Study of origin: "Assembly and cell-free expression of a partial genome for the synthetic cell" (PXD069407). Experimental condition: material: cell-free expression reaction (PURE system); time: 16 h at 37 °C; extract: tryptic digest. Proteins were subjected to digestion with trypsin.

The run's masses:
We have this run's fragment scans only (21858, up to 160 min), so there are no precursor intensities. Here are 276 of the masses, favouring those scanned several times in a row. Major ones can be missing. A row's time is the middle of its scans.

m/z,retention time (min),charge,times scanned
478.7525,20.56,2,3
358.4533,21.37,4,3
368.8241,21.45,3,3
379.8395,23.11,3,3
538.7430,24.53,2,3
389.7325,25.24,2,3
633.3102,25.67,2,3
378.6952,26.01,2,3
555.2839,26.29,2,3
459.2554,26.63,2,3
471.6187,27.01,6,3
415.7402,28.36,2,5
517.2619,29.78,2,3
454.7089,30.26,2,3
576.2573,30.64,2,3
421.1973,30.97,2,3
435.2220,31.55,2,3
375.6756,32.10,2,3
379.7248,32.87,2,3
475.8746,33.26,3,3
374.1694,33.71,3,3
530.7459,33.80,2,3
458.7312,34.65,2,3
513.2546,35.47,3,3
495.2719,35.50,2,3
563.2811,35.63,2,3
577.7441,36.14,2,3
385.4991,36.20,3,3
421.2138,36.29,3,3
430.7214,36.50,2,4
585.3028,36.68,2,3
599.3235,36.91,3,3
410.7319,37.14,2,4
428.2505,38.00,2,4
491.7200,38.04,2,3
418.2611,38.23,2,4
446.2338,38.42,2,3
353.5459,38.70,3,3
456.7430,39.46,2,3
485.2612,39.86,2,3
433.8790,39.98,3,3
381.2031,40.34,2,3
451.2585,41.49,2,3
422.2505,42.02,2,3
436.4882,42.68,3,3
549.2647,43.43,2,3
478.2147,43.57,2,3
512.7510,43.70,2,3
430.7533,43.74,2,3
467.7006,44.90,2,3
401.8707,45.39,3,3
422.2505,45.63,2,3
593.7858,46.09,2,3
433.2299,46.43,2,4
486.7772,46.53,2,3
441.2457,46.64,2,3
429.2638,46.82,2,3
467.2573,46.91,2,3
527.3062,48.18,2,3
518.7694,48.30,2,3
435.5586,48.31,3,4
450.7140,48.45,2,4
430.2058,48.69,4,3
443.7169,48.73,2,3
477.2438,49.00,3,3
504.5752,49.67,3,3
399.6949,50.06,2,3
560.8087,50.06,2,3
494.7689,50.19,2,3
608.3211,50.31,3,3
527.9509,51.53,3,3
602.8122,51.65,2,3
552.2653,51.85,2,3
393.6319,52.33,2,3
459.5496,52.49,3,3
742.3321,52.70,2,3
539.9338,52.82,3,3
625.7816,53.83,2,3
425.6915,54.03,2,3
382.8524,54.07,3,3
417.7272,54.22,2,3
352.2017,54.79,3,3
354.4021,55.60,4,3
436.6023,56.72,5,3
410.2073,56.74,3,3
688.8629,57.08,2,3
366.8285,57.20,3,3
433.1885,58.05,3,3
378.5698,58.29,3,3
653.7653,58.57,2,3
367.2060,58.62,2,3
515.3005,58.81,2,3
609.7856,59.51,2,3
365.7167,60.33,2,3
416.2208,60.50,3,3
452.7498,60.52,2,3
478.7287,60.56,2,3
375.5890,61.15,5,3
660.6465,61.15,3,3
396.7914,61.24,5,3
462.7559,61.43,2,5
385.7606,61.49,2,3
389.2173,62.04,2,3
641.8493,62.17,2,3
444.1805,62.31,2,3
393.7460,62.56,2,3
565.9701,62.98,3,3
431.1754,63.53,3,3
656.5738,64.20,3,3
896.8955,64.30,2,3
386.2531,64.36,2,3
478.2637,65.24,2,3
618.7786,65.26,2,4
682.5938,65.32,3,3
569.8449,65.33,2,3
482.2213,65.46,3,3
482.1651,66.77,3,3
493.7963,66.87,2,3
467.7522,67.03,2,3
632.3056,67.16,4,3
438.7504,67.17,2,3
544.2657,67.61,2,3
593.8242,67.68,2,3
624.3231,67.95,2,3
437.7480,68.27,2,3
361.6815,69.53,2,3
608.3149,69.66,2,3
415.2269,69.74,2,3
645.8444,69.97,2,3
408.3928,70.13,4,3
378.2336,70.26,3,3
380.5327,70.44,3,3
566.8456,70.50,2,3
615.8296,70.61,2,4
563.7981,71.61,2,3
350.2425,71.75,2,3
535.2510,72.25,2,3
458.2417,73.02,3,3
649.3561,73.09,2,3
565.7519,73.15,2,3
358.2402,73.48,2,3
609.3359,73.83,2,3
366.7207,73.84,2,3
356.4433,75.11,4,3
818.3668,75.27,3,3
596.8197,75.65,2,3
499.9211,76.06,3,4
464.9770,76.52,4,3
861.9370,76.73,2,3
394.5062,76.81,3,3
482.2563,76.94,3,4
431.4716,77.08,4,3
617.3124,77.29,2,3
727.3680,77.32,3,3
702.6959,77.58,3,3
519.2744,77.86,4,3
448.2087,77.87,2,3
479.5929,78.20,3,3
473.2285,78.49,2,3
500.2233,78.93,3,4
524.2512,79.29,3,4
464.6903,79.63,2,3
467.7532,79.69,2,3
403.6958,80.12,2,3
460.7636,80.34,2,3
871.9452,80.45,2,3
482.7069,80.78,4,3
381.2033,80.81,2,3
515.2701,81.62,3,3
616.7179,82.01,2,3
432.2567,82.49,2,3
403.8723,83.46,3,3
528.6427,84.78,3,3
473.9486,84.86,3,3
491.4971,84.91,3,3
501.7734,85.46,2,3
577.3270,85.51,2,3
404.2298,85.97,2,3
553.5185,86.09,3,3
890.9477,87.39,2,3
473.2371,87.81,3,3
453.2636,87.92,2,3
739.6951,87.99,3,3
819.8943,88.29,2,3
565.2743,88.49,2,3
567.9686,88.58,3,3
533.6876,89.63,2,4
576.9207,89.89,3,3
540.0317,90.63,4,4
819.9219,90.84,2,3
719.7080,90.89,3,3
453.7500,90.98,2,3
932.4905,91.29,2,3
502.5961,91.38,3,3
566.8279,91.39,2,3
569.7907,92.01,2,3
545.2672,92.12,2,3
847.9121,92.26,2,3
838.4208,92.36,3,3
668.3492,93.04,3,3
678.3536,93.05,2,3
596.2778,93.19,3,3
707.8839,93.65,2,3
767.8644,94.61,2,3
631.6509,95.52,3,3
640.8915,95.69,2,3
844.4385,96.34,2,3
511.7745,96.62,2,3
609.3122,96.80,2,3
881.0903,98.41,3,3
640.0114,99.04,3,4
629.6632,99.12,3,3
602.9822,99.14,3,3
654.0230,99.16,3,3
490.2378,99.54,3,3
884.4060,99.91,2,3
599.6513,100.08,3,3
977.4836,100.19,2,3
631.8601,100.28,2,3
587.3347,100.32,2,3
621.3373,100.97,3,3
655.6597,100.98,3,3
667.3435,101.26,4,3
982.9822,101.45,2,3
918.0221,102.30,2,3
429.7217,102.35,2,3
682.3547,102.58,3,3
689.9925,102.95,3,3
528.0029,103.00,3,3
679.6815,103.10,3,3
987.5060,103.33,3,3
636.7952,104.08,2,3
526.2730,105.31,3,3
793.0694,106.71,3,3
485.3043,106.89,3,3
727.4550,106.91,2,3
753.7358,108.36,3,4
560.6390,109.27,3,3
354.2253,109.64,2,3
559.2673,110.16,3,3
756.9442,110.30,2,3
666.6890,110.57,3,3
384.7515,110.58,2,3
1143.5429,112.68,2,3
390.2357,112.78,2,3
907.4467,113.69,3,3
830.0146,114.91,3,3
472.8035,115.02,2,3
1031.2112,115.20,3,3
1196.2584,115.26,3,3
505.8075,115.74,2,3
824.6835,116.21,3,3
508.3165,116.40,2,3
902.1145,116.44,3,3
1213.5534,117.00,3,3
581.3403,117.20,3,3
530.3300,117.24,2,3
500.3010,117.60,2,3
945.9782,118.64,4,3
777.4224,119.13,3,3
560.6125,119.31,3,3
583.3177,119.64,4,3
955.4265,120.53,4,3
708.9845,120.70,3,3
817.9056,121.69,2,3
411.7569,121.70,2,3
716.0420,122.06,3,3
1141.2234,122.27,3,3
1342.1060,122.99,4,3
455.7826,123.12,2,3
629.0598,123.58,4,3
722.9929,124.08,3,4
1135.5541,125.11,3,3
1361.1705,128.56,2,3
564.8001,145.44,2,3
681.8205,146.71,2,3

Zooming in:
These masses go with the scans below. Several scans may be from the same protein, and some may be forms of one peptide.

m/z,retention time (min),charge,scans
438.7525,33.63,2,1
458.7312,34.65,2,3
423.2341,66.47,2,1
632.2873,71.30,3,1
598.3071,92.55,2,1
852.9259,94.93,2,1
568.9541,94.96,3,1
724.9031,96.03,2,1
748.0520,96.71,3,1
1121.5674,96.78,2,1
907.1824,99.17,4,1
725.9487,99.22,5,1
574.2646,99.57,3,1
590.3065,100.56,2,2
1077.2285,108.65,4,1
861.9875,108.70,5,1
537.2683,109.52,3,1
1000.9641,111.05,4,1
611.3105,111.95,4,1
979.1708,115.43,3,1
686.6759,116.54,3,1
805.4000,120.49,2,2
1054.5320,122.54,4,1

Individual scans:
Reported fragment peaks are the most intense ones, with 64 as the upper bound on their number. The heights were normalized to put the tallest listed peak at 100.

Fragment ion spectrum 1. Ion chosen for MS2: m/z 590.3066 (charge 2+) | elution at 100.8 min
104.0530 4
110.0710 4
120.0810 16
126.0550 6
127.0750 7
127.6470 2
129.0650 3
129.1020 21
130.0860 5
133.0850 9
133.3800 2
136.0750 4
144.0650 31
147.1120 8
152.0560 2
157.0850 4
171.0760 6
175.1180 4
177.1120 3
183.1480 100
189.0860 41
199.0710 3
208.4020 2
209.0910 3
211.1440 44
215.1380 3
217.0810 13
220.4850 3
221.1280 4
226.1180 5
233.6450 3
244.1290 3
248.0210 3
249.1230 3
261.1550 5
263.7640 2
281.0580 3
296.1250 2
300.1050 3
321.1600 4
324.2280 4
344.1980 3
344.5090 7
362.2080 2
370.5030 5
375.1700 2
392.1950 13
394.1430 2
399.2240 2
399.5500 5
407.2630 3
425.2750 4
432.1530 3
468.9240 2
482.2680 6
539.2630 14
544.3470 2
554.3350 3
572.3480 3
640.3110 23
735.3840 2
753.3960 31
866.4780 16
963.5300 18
Candidate: DTPILTFMNK
Conf.: secure, 99%
Peak annotations: 104.0530 -> imm. M, 120.0810 -> imm. F, 129.1020 -> y1-H2O, 130.0860 -> y1-NH3, 147.1120 -> y1, 189.0860 -> a2, 199.0710 -> b2-H2O, 217.0810 -> b2, 244.1290 -> y2-NH3, 261.1550 -> y2, 296.1250 -> b3-H2O, 324.2280 -> internal PIL, 344.1980 -> internal LTF-H2O, 362.2080 -> internal LTF, 375.1700 -> y3-NH3, 392.1950 -> y3, 425.2750 -> internal TPIL, 482.2680 -> y8++, 539.2630 -> y4, 640.3110 -> y5, 735.3840 -> y6-H2O, 753.3960 -> y6, 866.4780 -> y7, 963.5300 -> y8

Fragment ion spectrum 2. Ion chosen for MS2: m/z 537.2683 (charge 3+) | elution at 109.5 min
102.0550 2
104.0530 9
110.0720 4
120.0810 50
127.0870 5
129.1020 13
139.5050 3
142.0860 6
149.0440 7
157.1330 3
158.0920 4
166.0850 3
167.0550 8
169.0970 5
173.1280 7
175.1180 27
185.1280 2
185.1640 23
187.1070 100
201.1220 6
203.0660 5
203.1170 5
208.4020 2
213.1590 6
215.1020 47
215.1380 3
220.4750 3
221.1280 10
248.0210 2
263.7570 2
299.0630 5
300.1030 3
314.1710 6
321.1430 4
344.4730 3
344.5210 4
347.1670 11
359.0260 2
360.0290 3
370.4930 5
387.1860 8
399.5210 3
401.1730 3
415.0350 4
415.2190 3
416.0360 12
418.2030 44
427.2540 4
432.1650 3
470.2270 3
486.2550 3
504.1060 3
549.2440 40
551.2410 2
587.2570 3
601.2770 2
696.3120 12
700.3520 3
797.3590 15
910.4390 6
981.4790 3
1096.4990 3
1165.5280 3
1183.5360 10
Candidate: DVVISDALTFMAGDR
Conf.: secure, 99%
Peak annotations: 104.0530 -> imm. M, 120.0810 -> imm. F, 157.1330 -> internal AL-CO, 158.0920 -> y1-NH3, 173.1280 -> internal IS-CO, 175.1180 -> y1, 185.1280 -> internal AL, 185.1640 -> internal VI-CO, 187.1070 -> a2, 201.1220 -> internal IS, 203.0660 -> internal SD, 213.1590 -> internal VI, 215.1020 -> b2, 215.1380 -> internal LT, 314.1710 -> b3, 347.1670 -> y3, 387.1860 -> internal ISDA, 401.1730 -> y4-NH3, 415.2190 -> internal VISD, 418.2030 -> y4, 427.2540 -> b4, 549.2440 -> y5, 696.3120 -> y6, 700.3520 -> b7, 797.3590 -> y7, 910.4390 -> y8, 981.4790 -> y9, 1096.4990 -> y10, 1165.5280 -> y11-H2O, 1183.5360 -> y11

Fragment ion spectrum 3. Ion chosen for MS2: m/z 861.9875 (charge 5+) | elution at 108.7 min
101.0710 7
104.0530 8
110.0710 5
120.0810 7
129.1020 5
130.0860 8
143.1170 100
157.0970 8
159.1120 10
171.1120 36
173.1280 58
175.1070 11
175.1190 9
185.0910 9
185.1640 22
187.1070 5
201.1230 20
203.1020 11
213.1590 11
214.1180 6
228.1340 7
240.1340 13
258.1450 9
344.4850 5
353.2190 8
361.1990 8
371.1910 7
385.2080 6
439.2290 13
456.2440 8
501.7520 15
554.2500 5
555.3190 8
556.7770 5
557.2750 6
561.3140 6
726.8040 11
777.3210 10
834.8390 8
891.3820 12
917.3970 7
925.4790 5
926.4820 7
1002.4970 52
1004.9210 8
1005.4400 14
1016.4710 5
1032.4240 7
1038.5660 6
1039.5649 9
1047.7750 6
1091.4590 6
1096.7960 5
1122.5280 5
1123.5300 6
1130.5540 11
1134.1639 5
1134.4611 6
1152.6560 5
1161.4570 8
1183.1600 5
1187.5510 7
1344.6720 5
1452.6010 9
Candidate: GISITTSVMQFPYHDC[Glutathione]LVNLLDTPGHEDFSEDTYR
Conf.: outside chance, 30%
Peak annotations: 101.0710 -> imm. Q, 104.0530 -> imm. M, 110.0710 -> imm. H, 120.0810 -> imm. F, 143.1170 -> a2, 159.1120 -> internal SV-CO, 171.1120 -> b2, 173.1280 -> internal IS-CO, 175.1070 -> internal TT-CO, 175.1190 -> y1, 185.0910 -> internal TT-H2O, 185.1640 -> internal LV-CO, 187.1070 -> internal SV, 201.1230 -> internal IS, 203.1020 -> internal TT, 213.1590 -> internal LV, 214.1180 -> internal VN, 228.1340 -> internal NL, 240.1340 -> b3-H2O, 258.1450 -> b3, 353.2190 -> b4-H2O, 439.2290 -> y3, 456.2440 -> internal NLLD, 554.2500 -> y4, 555.3190 -> b6-H2O, 726.8040 -> y12++, 777.3210 -> y13++, 834.8390 -> y14++, 891.3820 -> y15++, 917.3970 -> y7, 1032.4240 -> y8, 1047.7750 -> y24+++, 1091.4590 -> b17-NH3++, 1096.7960 -> y25+++, 1161.4570 -> y9, 1183.1600 -> y27+++, 1452.6010 -> y12

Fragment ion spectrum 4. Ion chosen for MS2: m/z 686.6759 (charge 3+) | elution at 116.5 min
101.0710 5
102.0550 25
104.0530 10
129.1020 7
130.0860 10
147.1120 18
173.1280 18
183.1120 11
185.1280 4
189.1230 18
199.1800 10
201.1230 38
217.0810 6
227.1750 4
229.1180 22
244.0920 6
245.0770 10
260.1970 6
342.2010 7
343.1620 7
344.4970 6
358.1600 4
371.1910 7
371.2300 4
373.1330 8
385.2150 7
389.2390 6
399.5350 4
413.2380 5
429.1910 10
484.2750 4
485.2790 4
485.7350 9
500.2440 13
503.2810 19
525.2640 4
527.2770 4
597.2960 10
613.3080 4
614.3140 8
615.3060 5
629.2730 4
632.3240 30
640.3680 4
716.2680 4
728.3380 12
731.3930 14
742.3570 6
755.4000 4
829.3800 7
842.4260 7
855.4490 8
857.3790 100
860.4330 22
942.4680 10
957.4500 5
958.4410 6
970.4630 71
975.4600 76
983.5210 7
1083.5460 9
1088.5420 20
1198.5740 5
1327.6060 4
Candidate: DIRDPMELLDEVENELK
Conf.: secure, 99%
Peak annotations: 102.0550 -> imm. E, 104.0530 -> imm. M, 129.1020 -> y1-H2O, 130.0860 -> y1-NH3, 147.1120 -> y1, 199.1800 -> internal LL-CO, 201.1230 -> a2, 217.0810 -> internal DE-CO, 227.1750 -> internal LL, 229.1180 -> b2, 244.0920 -> internal EN, 245.0770 -> internal DE, 260.1970 -> y2, 343.1620 -> internal VEN, 358.1600 -> internal LDE, 371.2300 -> y3-H2O, 373.1330 -> internal ENE, 385.2150 -> b3, 389.2390 -> y3, 429.1910 -> b7++, 485.7350 -> b8++, 500.2440 -> b4, 503.2810 -> y4, 597.2960 -> b5, 614.3140 -> y5-H2O, 632.3240 -> y5, 728.3380 -> b6, 731.3930 -> y6, 829.3800 -> a7, 842.4260 -> y7-H2O, 857.3790 -> b7, 860.4330 -> y7, 942.4680 -> a8, 957.4500 -> y8-H2O, 958.4410 -> y8-NH3, 970.4630 -> b8, 975.4600 -> y8, 1083.5460 -> b9, 1088.5420 -> y9, 1198.5740 -> b10, 1327.6060 -> b11
Probably mixed in: LDLAAGVDVQISLG, 2+, precursor 685.88. Ions: 189.1230 -> y2, 342.2010 -> b3, 413.2380 -> b4, 484.2750 -> b5, 640.3680 -> b7

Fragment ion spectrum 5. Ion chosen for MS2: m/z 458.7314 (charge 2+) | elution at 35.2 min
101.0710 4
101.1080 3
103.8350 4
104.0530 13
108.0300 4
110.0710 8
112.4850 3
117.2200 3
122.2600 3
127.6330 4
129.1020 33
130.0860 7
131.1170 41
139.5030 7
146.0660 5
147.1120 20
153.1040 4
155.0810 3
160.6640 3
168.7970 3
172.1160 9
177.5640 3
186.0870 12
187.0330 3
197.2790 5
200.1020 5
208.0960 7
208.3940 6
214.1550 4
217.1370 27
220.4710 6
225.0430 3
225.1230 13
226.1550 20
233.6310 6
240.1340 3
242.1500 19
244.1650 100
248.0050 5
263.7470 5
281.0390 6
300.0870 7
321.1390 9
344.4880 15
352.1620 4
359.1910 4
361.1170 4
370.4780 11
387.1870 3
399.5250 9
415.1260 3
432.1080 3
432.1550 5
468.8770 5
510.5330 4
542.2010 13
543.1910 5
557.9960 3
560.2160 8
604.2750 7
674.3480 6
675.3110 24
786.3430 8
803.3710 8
Candidate: IQANMDPK
Conf.: secure, 99%
Peak annotations: 101.0710 -> imm. Q, 101.1080 -> imm. K, 104.0530 -> imm. M, 129.1020 -> y1-H2O, 130.0860 -> y1-NH3, 147.1120 -> y1, 214.1550 -> a2, 225.1230 -> b2-NH3, 226.1550 -> y2-H2O, 242.1500 -> b2, 244.1650 -> y2, 359.1910 -> y3, 361.1170 -> internal NMD, 432.1550 -> internal ANMD, 604.2750 -> y5, 675.3110 -> y6, 786.3430 -> y7-NH3, 803.3710 -> y7

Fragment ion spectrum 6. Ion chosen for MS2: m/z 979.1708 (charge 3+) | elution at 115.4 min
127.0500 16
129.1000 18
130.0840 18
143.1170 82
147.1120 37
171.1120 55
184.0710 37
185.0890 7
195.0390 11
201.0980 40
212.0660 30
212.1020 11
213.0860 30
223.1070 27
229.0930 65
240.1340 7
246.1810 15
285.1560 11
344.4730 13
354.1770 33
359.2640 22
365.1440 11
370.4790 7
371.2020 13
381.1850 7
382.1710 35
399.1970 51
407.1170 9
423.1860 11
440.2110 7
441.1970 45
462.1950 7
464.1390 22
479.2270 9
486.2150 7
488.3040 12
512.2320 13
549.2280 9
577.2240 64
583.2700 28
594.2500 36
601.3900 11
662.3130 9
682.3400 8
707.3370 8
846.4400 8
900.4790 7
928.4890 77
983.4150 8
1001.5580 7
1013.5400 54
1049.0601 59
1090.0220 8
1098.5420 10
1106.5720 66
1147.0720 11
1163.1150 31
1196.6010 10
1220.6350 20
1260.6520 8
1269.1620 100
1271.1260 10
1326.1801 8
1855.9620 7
Candidate: GLNNPDLDAAVGEDLAQQLRDELELVK
Conf.: secure, 99%
Peak annotations: 130.0840 -> y1-NH3, 143.1170 -> a2, 147.1120 -> y1, 171.1120 -> b2, 201.0980 -> internal NN-CO, 212.1020 -> internal NP, 213.0860 -> internal PD, 229.0930 -> internal NN, 246.1810 -> y2, 285.1560 -> b3, 359.2640 -> y3, 371.2020 -> a4, 381.1850 -> b4-H2O, 382.1710 -> b4-NH3, 399.1970 -> b4, 440.2110 -> internal NPDL, 441.1970 -> internal PDLD, 479.2270 -> b5-NH3, 488.3040 -> y4, 512.2320 -> internal PDLDA, 583.2700 -> internal PDLDAA, 594.2500 -> b6-NH3, 601.3900 -> y5, 707.3370 -> b7-NH3, 928.4890 -> y16++, 1001.5580 -> y8, 1013.5400 -> y18++, 1049.0601 -> y19++, 1106.5720 -> y20++, 1163.1150 -> y21++, 1220.6350 -> y22++, 1260.6520 -> y23-NH3++, 1269.1620 -> y23++, 1326.1801 -> y24++, 1855.9620 -> y16

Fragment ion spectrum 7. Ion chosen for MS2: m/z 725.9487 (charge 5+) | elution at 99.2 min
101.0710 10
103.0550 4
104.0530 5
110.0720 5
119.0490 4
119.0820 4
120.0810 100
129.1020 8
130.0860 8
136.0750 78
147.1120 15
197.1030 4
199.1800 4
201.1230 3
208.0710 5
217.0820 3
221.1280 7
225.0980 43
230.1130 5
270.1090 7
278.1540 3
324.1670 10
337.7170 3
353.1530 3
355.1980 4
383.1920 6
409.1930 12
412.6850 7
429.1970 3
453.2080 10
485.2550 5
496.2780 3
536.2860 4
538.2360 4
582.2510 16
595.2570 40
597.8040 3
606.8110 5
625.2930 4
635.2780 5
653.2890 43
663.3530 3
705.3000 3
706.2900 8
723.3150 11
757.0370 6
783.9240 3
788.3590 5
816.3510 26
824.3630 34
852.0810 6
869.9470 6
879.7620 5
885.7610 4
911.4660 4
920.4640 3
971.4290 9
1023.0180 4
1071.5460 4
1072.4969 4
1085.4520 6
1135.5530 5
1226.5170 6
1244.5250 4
Candidate: SHVEEAYPGDILGLHNHGTIQIGDTFTQGEMMK
Conf.: secure, 99%
Peak annotations: 101.0710 -> imm. Q, 104.0530 -> imm. M, 110.0720 -> imm. H, 120.0810 -> imm. F, 129.1020 -> y1-H2O, 130.0860 -> y1-NH3, 136.0750 -> imm. Y, 147.1120 -> y1, 197.1030 -> a2, 217.0820 -> internal DT, 225.0980 -> b2, 230.1130 -> internal TQ, 270.1090 -> internal PGD, 278.1540 -> y2, 324.1670 -> b3, 353.1530 -> y6-H2O++, 383.1920 -> internal PGDI, 409.1930 -> y3, 412.6850 -> y7++, 429.1970 -> internal VEEA, 453.2080 -> b4, 496.2780 -> internal PGDIL, 538.2360 -> y4, 582.2510 -> b5, 595.2570 -> y5, 625.2930 -> a6, 635.2780 -> b6-H2O, 653.2890 -> b6, 705.3000 -> y6-H2O, 706.2900 -> y6-NH3, 723.3150 -> y6, 757.0370 -> b21+++, 788.3590 -> a7, 816.3510 -> b7, 824.3630 -> y7, 852.0810 -> b24+++, 885.7610 -> b25+++, 971.4290 -> y8, 1085.4520 -> b10, 1226.5170 -> y11-H2O, 1244.5250 -> y11

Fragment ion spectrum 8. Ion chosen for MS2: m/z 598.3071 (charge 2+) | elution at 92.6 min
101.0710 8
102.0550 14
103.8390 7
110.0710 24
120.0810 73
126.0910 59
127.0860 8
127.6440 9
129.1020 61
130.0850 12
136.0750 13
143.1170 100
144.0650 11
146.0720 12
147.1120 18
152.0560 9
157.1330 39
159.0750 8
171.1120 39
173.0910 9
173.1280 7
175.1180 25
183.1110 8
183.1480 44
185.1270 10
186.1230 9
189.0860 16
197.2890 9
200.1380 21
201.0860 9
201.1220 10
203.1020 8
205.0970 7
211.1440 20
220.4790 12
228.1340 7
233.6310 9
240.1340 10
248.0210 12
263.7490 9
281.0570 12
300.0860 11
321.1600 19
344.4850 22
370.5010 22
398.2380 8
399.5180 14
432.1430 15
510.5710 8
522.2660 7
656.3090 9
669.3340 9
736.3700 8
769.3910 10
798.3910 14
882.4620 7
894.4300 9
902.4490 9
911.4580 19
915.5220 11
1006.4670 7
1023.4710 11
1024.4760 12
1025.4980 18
Compared with scan 1, the neutral mass is about 16.00 Da heavier. Recurring here: that scan's y1. Moved by the same mass: that scan's y5 to 656.3090, y6 to 769.3910, y7 to 882.4620.
Candidate: DTPILTFM[Oxidation]NK
Conf.: probable, 90%
Peak annotations: 120.0810 -> imm. F, 129.1020 -> y1-H2O, 130.0850 -> y1-NH3, 147.1120 -> y1, 189.0860 -> a2, 656.3090 -> y5, 769.3910 -> y6, 882.4620 -> y7

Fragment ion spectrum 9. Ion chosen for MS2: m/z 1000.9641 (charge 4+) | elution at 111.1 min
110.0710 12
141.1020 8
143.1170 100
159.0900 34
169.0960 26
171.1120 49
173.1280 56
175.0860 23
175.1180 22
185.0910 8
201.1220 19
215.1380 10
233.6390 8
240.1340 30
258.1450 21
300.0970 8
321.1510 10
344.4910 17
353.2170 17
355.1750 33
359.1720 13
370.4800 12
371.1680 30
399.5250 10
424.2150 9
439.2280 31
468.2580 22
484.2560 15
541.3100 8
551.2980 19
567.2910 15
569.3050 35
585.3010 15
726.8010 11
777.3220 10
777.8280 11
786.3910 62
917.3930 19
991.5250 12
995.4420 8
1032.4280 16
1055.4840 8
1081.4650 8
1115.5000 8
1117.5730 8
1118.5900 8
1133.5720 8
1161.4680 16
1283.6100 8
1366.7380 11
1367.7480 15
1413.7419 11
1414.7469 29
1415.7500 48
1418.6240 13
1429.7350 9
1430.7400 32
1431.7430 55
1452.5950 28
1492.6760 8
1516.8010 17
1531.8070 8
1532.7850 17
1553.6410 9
Candidate: GISITTSVMQFPYHDCLVNLLDTPGHEDFSEDTYR
Conf.: probable, 90%
Peak annotations: 110.0710 -> imm. H, 143.1170 -> a2, 171.1120 -> b2, 175.1180 -> y1, 240.1340 -> b3-H2O, 258.1450 -> b3, 321.1510 -> y2-NH3, 353.2170 -> b4-H2O, 359.1720 -> internal VMQ, 439.2280 -> y3, 726.8010 -> y12++, 777.3220 -> y13++, 777.8280 -> y13++ M+1, 917.3930 -> y7, 1032.4280 -> y8, 1081.4650 -> y27+++, 1161.4680 -> y9, 1418.6240 -> y24++, 1452.5950 -> y12, 1553.6410 -> y13

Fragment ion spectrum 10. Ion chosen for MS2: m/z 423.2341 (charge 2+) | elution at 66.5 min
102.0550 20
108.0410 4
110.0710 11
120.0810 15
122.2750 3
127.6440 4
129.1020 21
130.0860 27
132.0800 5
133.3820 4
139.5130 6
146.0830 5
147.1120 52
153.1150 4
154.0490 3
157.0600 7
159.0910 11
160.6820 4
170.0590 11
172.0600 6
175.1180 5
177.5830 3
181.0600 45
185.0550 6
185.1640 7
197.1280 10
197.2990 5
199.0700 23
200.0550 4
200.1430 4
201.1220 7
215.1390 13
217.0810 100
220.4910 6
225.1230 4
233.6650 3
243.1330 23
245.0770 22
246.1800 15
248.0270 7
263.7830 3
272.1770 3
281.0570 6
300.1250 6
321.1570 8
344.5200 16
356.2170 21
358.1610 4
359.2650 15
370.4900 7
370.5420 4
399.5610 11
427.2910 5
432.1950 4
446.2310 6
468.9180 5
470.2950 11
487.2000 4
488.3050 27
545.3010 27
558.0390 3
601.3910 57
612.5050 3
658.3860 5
Against scan 6, the neutral mass is about 2090.04 Da lighter. The peaks in common include that scan's y1, y2, y3, y4 and y5.
Candidate: DELELVK
Conf.: secure, 99%
Peak annotations: 102.0550 -> imm. E, 129.1020 -> y1-H2O, 130.0860 -> y1-NH3, 147.1120 -> y1, 215.1390 -> internal EL-CO, 217.0810 -> a2, 225.1230 -> internal EL-H2O, 243.1330 -> internal EL, 245.0770 -> b2, 246.1800 -> y2, 356.2170 -> internal LEL, 358.1610 -> b3, 359.2650 -> y3, 470.2950 -> y4-H2O, 487.2000 -> b4, 488.3050 -> y4, 601.3910 -> y5

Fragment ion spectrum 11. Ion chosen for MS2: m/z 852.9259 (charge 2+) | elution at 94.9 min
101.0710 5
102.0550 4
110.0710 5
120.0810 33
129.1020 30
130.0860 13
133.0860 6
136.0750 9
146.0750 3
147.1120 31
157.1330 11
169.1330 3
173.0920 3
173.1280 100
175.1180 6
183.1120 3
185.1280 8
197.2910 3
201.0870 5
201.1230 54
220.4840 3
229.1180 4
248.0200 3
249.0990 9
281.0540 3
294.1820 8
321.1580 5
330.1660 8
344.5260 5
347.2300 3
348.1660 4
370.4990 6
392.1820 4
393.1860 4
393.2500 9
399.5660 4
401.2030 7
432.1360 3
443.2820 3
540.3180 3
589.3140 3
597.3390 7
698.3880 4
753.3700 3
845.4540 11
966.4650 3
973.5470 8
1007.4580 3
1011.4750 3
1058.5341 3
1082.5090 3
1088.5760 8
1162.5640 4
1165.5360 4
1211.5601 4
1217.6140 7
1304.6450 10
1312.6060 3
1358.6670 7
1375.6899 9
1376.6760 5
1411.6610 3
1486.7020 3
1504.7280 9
Candidate: TVEASEDKFTGFVFK
Conf.: secure, 99%
Peak annotations: 102.0550 -> imm. E, 120.0810 -> imm. F, 129.1020 -> y1-H2O, 130.0860 -> y1-NH3, 147.1120 -> y1, 173.0920 -> internal EA-CO, 173.1280 -> a2, 183.1120 -> b2-H2O, 201.0870 -> internal EA, 201.1230 -> b2, 229.1180 -> internal VE, 294.1820 -> y2, 330.1660 -> b3, 393.2500 -> y3, 401.2030 -> b4, 540.3180 -> y4, 597.3390 -> y5, 698.3880 -> y6, 845.4540 -> y7, 973.5470 -> y8, 1007.4580 -> b9, 1088.5760 -> y9, 1165.5360 -> b11, 1217.6140 -> y10, 1304.6450 -> y11, 1312.6060 -> b12, 1358.6670 -> y12-NH3, 1375.6899 -> y12, 1411.6610 -> b13, 1504.7280 -> y13

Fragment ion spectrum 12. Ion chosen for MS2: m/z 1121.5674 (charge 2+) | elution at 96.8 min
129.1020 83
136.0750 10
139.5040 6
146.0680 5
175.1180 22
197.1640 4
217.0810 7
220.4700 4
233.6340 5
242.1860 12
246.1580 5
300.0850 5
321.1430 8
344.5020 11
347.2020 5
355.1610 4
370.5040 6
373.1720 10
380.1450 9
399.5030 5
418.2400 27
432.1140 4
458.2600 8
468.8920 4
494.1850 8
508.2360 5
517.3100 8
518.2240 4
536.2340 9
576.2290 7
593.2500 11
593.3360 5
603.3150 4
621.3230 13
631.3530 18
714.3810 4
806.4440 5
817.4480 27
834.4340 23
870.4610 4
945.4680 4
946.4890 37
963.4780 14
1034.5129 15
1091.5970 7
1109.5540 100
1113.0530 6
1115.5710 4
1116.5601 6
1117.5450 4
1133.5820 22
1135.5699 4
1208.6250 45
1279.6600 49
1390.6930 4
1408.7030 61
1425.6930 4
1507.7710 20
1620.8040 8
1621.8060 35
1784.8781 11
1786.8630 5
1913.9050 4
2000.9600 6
Candidate: LKSEYNVEAVYESVNVATAR
Conf.: secure, 98%
Peak annotations: 136.0750 -> imm. Y, 175.1180 -> y1, 217.0810 -> internal SE, 242.1860 -> b2, 246.1580 -> y2, 347.2020 -> y3, 380.1450 -> internal SEY, 418.2400 -> y4, 458.2600 -> b4, 494.1850 -> internal SEYN, 508.2360 -> internal KSEY, 517.3100 -> y5, 603.3150 -> b5-H2O, 621.3230 -> b5, 631.3530 -> y6, 806.4440 -> a7, 817.4480 -> y8, 834.4340 -> b7, 945.4680 -> b8-H2O, 946.4890 -> y9, 963.4780 -> b8, 1034.5129 -> b9, 1109.5540 -> y10, 1113.0530 -> parent-NH3++, 1115.5710 -> b10-H2O, 1116.5601 -> b10-NH3, 1133.5820 -> b10, 1208.6250 -> y11, 1279.6600 -> y12, 1390.6930 -> y13-H2O, 1408.7030 -> y13, 1425.6930 -> b12, 1507.7710 -> y14, 1621.8060 -> y15, 1784.8781 -> y16, 1913.9050 -> y17, 2000.9600 -> y18

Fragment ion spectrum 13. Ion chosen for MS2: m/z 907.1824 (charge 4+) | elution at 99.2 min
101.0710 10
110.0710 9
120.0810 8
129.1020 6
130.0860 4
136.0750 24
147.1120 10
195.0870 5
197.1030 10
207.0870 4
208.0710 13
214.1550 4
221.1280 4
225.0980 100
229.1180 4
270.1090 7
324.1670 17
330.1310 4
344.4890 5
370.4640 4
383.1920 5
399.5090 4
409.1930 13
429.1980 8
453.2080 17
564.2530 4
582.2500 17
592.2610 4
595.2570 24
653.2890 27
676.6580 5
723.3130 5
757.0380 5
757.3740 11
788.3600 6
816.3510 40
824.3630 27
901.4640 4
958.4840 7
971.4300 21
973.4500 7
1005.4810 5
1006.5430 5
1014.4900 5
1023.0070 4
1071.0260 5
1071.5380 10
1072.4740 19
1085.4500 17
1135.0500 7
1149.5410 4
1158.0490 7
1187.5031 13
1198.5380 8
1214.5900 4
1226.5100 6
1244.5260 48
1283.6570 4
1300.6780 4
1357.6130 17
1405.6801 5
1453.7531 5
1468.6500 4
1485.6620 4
The same neutral mass as scan 7, at another charge and at about the same time. The peaks in common include that scan's b21+++, y1, y3, y5, y6, y7, y8 and y11.
Candidate: SHVEEAYPGDILGLHNHGTIQIGDTFTQGEMMK
Conf.: secure, 99%
Peak annotations: 101.0710 -> imm. Q, 110.0710 -> imm. H, 120.0810 -> imm. F, 129.1020 -> y1-H2O, 130.0860 -> y1-NH3, 136.0750 -> imm. Y, 147.1120 -> y1, 195.0870 -> internal HG, 197.1030 -> a2, 207.0870 -> b2-H2O, 225.0980 -> b2, 229.1180 -> internal VE, 270.1090 -> internal PGD, 324.1670 -> b3, 330.1310 -> internal EEA, 383.1920 -> internal PGDI, 409.1930 -> y3, 429.1980 -> internal VEEA, 453.2080 -> b4, 582.2500 -> b5, 595.2570 -> y5, 653.2890 -> b6, 676.6580 -> b19+++, 723.3130 -> y6, 757.0380 -> b21+++, 757.3740 -> b21+++ M+1, 788.3600 -> a7, 816.3510 -> b7, 824.3630 -> y7, 971.4300 -> y8, 1005.4810 -> b19-H2O++, 1014.4900 -> b19++, 1071.0260 -> b20++, 1072.4740 -> y9, 1085.4500 -> b10, 1135.0500 -> b21++, 1149.5410 -> y21-NH3++, 1158.0490 -> y21++, 1187.5031 -> y10, 1198.5380 -> b11, 1214.5900 -> y22++, 1226.5100 -> y11-H2O, 1244.5260 -> y11, 1357.6130 -> y12, 1405.6801 -> y26++, 1468.6500 -> y13-NH3, 1485.6620 -> y13

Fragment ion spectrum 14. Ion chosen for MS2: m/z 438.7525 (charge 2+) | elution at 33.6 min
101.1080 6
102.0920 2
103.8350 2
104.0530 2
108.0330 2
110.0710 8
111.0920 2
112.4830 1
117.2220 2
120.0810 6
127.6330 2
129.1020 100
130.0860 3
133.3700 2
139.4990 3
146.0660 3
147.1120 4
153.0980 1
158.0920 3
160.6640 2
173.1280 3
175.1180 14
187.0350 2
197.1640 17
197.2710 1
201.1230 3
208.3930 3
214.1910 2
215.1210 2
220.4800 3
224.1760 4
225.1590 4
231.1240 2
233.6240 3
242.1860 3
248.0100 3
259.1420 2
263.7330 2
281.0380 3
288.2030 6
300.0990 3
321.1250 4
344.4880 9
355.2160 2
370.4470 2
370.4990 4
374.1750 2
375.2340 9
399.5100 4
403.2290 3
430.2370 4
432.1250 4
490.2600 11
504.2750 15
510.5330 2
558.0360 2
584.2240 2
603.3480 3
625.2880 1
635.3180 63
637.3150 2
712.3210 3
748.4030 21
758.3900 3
Candidate: KLMEVTR
Conf.: secure, 99%
Peak annotations: 101.1080 -> a1, 104.0530 -> imm. M, 158.0920 -> y1-NH3, 175.1180 -> y1, 214.1910 -> a2, 224.1760 -> b2-H2O, 225.1590 -> b2-NH3, 242.1860 -> b2, 259.1420 -> y2-NH3, 355.2160 -> b3-H2O, 374.1750 -> internal LME, 375.2340 -> y3, 430.2370 -> parent-NH3++, 504.2750 -> y4, 635.3180 -> y5, 748.4030 -> y6

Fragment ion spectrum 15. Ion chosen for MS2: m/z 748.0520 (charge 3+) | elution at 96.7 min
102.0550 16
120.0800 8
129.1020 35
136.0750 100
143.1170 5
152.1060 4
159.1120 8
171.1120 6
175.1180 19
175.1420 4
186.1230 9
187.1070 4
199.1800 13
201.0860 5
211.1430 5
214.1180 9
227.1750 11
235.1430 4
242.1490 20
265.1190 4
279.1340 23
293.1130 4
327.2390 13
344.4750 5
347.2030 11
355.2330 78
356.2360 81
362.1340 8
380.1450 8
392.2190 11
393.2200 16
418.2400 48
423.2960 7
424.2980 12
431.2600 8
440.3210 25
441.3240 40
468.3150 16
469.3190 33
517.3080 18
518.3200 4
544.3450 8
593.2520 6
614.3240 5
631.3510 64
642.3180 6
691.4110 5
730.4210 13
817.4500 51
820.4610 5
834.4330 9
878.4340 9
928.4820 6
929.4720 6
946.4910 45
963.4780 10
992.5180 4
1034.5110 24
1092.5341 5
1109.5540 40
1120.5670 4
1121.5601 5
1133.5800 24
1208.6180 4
The same neutral mass as scan 12, at another charge and at about the same time. Shared peaks include scan 12's y3, y4, y5, y6, y8, y9, y10 and y11.
Candidate: LKSEYNVEAVYESVNVATAR
Conf.: secure, 99%
Peak annotations: 102.0550 -> imm. E, 136.0750 -> imm. Y, 143.1170 -> internal AV-CO, 159.1120 -> internal SV-CO, 171.1120 -> internal AV, 175.1180 -> y1, 186.1230 -> internal NV-CO, 187.1070 -> internal SV, 201.0860 -> internal EA, 214.1180 -> internal NV, 265.1190 -> internal EY-CO, 293.1130 -> internal EY, 347.2030 -> y3, 362.1340 -> internal SEY-H2O, 380.1450 -> internal SEY, 418.2400 -> y4, 517.3080 -> y5, 614.3240 -> y6-NH3, 631.3510 -> y6, 730.4210 -> y7, 817.4500 -> y8, 834.4330 -> b7, 928.4820 -> y9-H2O, 929.4720 -> y9-NH3, 946.4910 -> y9, 963.4780 -> b8, 1034.5110 -> b9, 1092.5341 -> y10-NH3, 1109.5540 -> y10, 1121.5601 -> parent++, 1133.5800 -> b10, 1208.6180 -> y11

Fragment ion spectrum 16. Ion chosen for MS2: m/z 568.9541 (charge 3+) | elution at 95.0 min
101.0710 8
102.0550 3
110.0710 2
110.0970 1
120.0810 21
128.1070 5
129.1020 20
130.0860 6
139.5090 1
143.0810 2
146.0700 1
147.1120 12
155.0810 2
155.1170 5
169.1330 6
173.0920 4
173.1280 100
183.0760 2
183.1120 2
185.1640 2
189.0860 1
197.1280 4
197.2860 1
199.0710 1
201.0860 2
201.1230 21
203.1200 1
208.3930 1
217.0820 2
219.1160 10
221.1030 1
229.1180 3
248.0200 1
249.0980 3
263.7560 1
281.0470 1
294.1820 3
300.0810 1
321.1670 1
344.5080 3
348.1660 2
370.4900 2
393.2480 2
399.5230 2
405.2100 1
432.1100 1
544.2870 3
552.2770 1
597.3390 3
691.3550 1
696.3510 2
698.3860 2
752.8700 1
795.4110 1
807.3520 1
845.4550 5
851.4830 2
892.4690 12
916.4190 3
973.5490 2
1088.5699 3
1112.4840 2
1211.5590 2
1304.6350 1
The same neutral mass as scan 11, in a different charge state and at about the same time. Recurring here: scan 11's y2, y3, y5, y6, y7, y8, y9 and y11.
Candidate: TVEASEDKFTGFVFK
Conf.: secure, 99%
Peak annotations: 102.0550 -> imm. E, 120.0810 -> imm. F, 129.1020 -> y1-H2O, 130.0860 -> y1-NH3, 147.1120 -> y1, 173.0920 -> internal EA-CO, 173.1280 -> a2, 183.0760 -> internal EA-H2O, 183.1120 -> b2-H2O, 189.0860 -> internal SE-CO, 197.1280 -> y3++, 199.0710 -> internal SE-H2O, 201.0860 -> internal EA, 201.1230 -> b2, 217.0820 -> internal SE, 229.1180 -> internal VE, 294.1820 -> y2, 393.2480 -> y3, 405.2100 -> internal TGFV, 597.3390 -> y5, 698.3860 -> y6, 752.8700 -> y13++, 845.4550 -> y7, 973.5490 -> y8, 1088.5699 -> y9, 1304.6350 -> y11

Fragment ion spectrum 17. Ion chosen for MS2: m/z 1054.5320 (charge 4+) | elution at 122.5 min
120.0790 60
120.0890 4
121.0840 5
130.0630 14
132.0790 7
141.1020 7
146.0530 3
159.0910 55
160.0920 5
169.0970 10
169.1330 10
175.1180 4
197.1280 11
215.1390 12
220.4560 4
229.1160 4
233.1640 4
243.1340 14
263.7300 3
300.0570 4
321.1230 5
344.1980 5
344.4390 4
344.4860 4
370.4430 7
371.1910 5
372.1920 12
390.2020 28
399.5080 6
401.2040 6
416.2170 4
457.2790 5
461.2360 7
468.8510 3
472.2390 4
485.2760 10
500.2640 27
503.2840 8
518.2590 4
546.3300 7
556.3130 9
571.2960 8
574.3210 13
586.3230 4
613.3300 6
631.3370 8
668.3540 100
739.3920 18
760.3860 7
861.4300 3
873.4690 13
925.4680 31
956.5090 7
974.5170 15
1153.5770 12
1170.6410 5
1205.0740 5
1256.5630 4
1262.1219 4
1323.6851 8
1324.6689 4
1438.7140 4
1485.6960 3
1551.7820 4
Candidate: ELFLAGEITPVFFGTALGNFGVDHMLDGLVEWAPAPMPR
Conf.: secure, 99%
Peak annotations: 120.0790 -> imm. F, 121.0840 -> imm. F M+1, 141.1020 -> internal AP-CO, 159.0910 -> imm. W, 169.0970 -> internal AP, 169.1330 -> internal PV-CO, 175.1180 -> y1, 197.1280 -> internal PV, 215.1390 -> a2, 229.1160 -> internal LD, 243.1340 -> b2, 344.1980 -> internal PVF, 371.1910 -> internal LAGE, 372.1920 -> b3-H2O, 390.2020 -> b3, 401.2040 -> internal GEIT, 485.2760 -> b4-H2O, 500.2640 -> y4, 503.2840 -> b4, 546.3300 -> a5, 556.3130 -> b5-H2O, 571.2960 -> y5, 574.3210 -> b5, 613.3300 -> b6-H2O, 631.3370 -> b6, 668.3540 -> y6, 739.3920 -> y7, 760.3860 -> b7, 873.4690 -> b8, 925.4680 -> y8, 956.5090 -> b9-H2O, 974.5170 -> b9, 1153.5770 -> y10, 1170.6410 -> b11, 1205.0740 -> y22++, 1323.6851 -> y12, 1438.7140 -> y13, 1551.7820 -> y14

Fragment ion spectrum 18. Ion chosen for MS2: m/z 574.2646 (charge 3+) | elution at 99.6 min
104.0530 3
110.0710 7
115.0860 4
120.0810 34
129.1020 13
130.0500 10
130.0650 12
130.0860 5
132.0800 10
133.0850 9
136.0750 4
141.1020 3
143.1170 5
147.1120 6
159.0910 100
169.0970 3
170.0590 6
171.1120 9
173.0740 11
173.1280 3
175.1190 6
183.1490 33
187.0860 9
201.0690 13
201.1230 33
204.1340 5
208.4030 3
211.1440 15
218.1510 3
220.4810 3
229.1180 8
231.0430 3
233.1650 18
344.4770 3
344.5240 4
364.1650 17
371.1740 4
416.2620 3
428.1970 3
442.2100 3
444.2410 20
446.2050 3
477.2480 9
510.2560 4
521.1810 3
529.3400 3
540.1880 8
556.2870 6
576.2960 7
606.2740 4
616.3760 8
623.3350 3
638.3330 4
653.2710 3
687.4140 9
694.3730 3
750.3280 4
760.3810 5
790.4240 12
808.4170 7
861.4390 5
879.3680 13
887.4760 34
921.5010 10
Candidate: unknown

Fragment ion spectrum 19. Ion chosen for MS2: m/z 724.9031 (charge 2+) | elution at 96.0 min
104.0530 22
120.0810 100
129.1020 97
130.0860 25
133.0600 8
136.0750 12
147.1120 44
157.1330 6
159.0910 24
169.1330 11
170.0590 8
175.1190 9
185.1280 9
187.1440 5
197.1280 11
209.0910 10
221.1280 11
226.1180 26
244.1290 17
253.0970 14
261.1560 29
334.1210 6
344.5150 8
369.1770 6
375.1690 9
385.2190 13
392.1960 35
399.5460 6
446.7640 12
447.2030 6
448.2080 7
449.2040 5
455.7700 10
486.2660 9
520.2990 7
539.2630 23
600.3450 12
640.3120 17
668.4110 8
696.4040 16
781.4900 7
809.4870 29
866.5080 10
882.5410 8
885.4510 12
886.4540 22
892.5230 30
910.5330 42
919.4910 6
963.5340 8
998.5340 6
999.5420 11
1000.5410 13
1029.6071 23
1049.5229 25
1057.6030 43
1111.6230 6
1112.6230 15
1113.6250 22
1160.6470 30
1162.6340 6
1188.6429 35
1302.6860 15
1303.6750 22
Compared with scan 1, the neutral mass is about 269.19 Da heavier. Shared peaks include that scan's y1, y2, y3, y4, y5 and y8. Moved by the same mass: scan 1's b2 to 486.2660 (b4 here).
Candidate: LRDTPILTFMNK
Conf.: secure, 99%
Peak annotations: 104.0530 -> imm. M, 120.0810 -> imm. F, 129.1020 -> y1-H2O, 130.0860 -> y1-NH3, 147.1120 -> y1, 244.1290 -> y2-NH3, 261.1560 -> y2, 375.1690 -> y3-NH3, 385.2190 -> b3, 392.1960 -> y3, 446.7640 -> b8-H2O++, 455.7700 -> b8++, 486.2660 -> b4, 520.2990 -> b9-H2O++, 539.2630 -> y4, 640.3120 -> y5, 668.4110 -> a6, 696.4040 -> b6, 781.4900 -> a7, 809.4870 -> b7, 882.5410 -> a8, 892.5230 -> b8-H2O, 910.5330 -> b8, 963.5340 -> y8, 1029.6071 -> a9, 1057.6030 -> b9, 1160.6470 -> a10, 1188.6429 -> b10, 1302.6860 -> b11

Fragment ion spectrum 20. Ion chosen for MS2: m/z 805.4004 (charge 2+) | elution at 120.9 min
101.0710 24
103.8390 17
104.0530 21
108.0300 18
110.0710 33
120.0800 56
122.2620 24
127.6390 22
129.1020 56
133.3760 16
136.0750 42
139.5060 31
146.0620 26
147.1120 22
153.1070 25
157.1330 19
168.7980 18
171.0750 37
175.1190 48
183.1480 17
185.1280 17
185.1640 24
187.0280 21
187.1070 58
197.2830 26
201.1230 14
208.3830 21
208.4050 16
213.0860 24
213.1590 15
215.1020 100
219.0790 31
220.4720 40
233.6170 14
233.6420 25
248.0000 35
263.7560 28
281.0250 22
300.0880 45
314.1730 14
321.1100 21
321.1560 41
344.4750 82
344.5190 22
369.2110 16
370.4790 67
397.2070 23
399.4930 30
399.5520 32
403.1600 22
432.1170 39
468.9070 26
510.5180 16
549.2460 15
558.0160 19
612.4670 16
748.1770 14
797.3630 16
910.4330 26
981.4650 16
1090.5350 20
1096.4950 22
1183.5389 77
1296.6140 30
The same neutral mass as scan 2, in a different charge state, but 11 min later. The peaks in common include scan 2's b3, y1, y5, y7, y8, y9, y10 and y11.
Candidate: DVVISDALTFMAGDR
Conf.: secure, 99%
Peak annotations: 104.0530 -> imm. M, 120.0800 -> imm. F, 175.1190 -> y1, 187.1070 -> a2, 215.1020 -> b2, 314.1730 -> b3, 549.2460 -> y5, 797.3630 -> y7, 910.4330 -> y8, 981.4650 -> y9, 1096.4950 -> y10, 1183.5389 -> y11, 1296.6140 -> y12

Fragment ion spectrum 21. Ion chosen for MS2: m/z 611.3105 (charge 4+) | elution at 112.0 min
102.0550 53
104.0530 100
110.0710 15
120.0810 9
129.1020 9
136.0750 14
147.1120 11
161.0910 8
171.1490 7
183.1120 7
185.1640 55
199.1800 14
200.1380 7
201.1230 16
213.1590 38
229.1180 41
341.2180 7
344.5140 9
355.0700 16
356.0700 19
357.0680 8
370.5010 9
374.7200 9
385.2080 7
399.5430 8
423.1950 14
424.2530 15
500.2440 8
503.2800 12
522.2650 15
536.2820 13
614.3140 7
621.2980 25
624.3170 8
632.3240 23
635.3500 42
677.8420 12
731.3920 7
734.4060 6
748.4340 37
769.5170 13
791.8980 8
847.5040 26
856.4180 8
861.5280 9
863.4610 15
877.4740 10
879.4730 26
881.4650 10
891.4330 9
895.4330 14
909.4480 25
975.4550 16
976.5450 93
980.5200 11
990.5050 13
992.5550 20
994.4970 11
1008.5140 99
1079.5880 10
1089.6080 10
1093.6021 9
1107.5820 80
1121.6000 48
Relative to scan 4, the neutral mass is about 384.21 Da heavier. Shared peaks include that scan's y1, y4, y5, y6 and y8. Shifted by that mass, divided by the ion's charge: scan 4's b7++ to 621.2980 (b10++ here), b8++ to 677.8420 (b11++ here).
Candidate: LDRDIRDPMELLDEVENELK
Conf.: secure, 99%
Peak annotations: 102.0550 -> imm. E, 104.0530 -> imm. M, 129.1020 -> y1-H2O, 147.1120 -> y1, 201.1230 -> a2, 229.1180 -> b2, 500.2440 -> b4, 503.2800 -> y4, 614.3140 -> y5-H2O, 621.2980 -> b10++, 632.3240 -> y5, 677.8420 -> b11++, 731.3920 -> y6, 791.8980 -> b13++, 856.4180 -> b14++, 975.4550 -> y8

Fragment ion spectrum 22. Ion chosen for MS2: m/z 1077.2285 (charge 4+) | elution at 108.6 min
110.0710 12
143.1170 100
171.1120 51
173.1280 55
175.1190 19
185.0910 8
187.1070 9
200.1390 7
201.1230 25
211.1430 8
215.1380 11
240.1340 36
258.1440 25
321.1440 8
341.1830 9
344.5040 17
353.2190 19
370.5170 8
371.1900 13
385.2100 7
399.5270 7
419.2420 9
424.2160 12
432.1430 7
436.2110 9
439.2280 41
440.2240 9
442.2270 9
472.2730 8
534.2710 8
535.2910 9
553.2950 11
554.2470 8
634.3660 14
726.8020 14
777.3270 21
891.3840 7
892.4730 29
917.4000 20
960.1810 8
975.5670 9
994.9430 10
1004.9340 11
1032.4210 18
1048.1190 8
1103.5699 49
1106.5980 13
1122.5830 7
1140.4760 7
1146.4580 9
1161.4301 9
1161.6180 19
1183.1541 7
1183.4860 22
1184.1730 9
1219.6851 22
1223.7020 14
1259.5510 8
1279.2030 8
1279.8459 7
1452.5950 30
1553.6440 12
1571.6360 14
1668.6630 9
Candidate: GISITTSVMQFPYHDC[Glutathione]LVNLLDTPGHEDFSEDTYR
Conf.: outside chance, 30%
Peak annotations: 110.0710 -> imm. H, 143.1170 -> a2, 171.1120 -> b2, 173.1280 -> internal IS-CO, 175.1190 -> y1, 187.1070 -> internal SV, 201.1230 -> internal IS, 215.1380 -> internal IT, 240.1340 -> b3-H2O, 258.1440 -> b3, 353.2190 -> b4-H2O, 439.2280 -> y3, 472.2730 -> b5, 554.2470 -> y4, 726.8020 -> y12++, 777.3270 -> y13++, 891.3840 -> y15++, 917.4000 -> y7, 1004.9340 -> y17++, 1032.4210 -> y8, 1183.1541 -> y27+++, 1183.4860 -> y27+++ M+1, 1452.5950 -> y12, 1553.6440 -> y13, 1668.6630 -> y14

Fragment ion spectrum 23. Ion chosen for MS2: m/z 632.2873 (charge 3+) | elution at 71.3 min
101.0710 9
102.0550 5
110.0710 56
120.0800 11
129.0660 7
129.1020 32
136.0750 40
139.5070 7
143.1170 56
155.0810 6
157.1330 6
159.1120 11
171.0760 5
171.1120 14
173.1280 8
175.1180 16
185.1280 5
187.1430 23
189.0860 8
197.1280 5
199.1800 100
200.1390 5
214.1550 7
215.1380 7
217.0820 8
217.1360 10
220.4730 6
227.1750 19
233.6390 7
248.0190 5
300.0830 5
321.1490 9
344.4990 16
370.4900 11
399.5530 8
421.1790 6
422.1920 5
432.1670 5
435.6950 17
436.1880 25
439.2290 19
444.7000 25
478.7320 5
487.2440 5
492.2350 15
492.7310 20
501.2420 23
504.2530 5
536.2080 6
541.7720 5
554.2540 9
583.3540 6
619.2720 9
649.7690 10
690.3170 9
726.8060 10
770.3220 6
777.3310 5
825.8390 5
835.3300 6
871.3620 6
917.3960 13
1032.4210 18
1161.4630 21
Against scan 9, this peptide measures about 2105.99 Da lighter. Shared peaks include that scan's y1, y3, y7, y8, y9, y12++ and y13++.
Candidate: LLDTPGHEDFSEDTYR
Conf.: secure, 99%
Peak annotations: 102.0550 -> imm. E, 110.0710 -> imm. H, 120.0800 -> imm. F, 136.0750 -> imm. Y, 155.0810 -> internal PG, 175.1180 -> y1, 189.0860 -> internal DT-CO, 199.1800 -> a2, 217.0820 -> internal DT, 227.1750 -> b2, 421.1790 -> internal PGHE, 439.2290 -> y3, 536.2080 -> internal PGHED, 554.2540 -> y4, 649.7690 -> y10++, 726.8060 -> y12++, 770.3220 -> y6, 777.3310 -> y13++, 825.8390 -> y14-H2O++, 917.3960 -> y7, 1032.4210 -> y8, 1161.4630 -> y9

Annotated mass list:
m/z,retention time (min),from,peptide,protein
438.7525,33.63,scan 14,KLMEVTR,prfC
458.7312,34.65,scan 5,IQANMDPK,prfC
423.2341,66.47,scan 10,DELELVK,prfC
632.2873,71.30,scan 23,LLDTPGHEDFSEDTYR,prfC
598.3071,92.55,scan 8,DTPILTFM[Oxidation]NK,prfC
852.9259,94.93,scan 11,TVEASEDKFTGFVFK,prfC
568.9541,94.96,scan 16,TVEASEDKFTGFVFK,prfC
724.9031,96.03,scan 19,LRDTPILTFMNK,prfC
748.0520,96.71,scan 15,LKSEYNVEAVYESVNVATAR,prfC
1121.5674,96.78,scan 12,LKSEYNVEAVYESVNVATAR,prfC
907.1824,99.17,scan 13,SHVEEAYPGDILGLHNHGTIQIGDTFTQGEMMK,prfC
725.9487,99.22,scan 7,SHVEEAYPGDILGLHNHGTIQIGDTFTQGEMMK,prfC
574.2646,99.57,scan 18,unassigned,-
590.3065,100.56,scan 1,DTPILTFMNK,prfC
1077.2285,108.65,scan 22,GISITTSVMQFPYHDC[Glutathione]LVNLLDTPGHEDFSEDTYR (only a guess),"prfC, if the peptide is right"
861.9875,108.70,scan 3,GISITTSVMQFPYHDC[Glutathione]LVNLLDTPGHEDFSEDTYR (only a guess),"prfC, if the peptide is right"
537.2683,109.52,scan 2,DVVISDALTFMAGDR,prfC
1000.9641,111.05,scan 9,GISITTSVMQFPYHDCLVNLLDTPGHEDFSEDTYR,prfC
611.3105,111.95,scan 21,LDRDIRDPMELLDEVENELK,prfC
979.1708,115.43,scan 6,GLNNPDLDAAVGEDLAQQLRDELELVK,prfC
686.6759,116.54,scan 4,DIRDPMELLDEVENELK,prfC
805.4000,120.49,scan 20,DVVISDALTFMAGDR,prfC
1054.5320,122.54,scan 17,ELFLAGEITPVFFGTALGNFGVDHMLDGLVEWAPAPMPR,prfC

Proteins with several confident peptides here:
- Scans 1, 2, 4, 5, 6, 7, 8, 9, 10, 11, 12, 13, 14, 15, 16, 17, 19, 20, 21 and 23: 15 peptides of Peptide chain release factor 3 (prfC, P0A7I6, Escherichia coli). These scans cover residues 67-101, 125-163, 209-235, 244-282, 288-310, 339-386 and 453-472 of its 529 residues. Scans 3 and 22 may belong here too.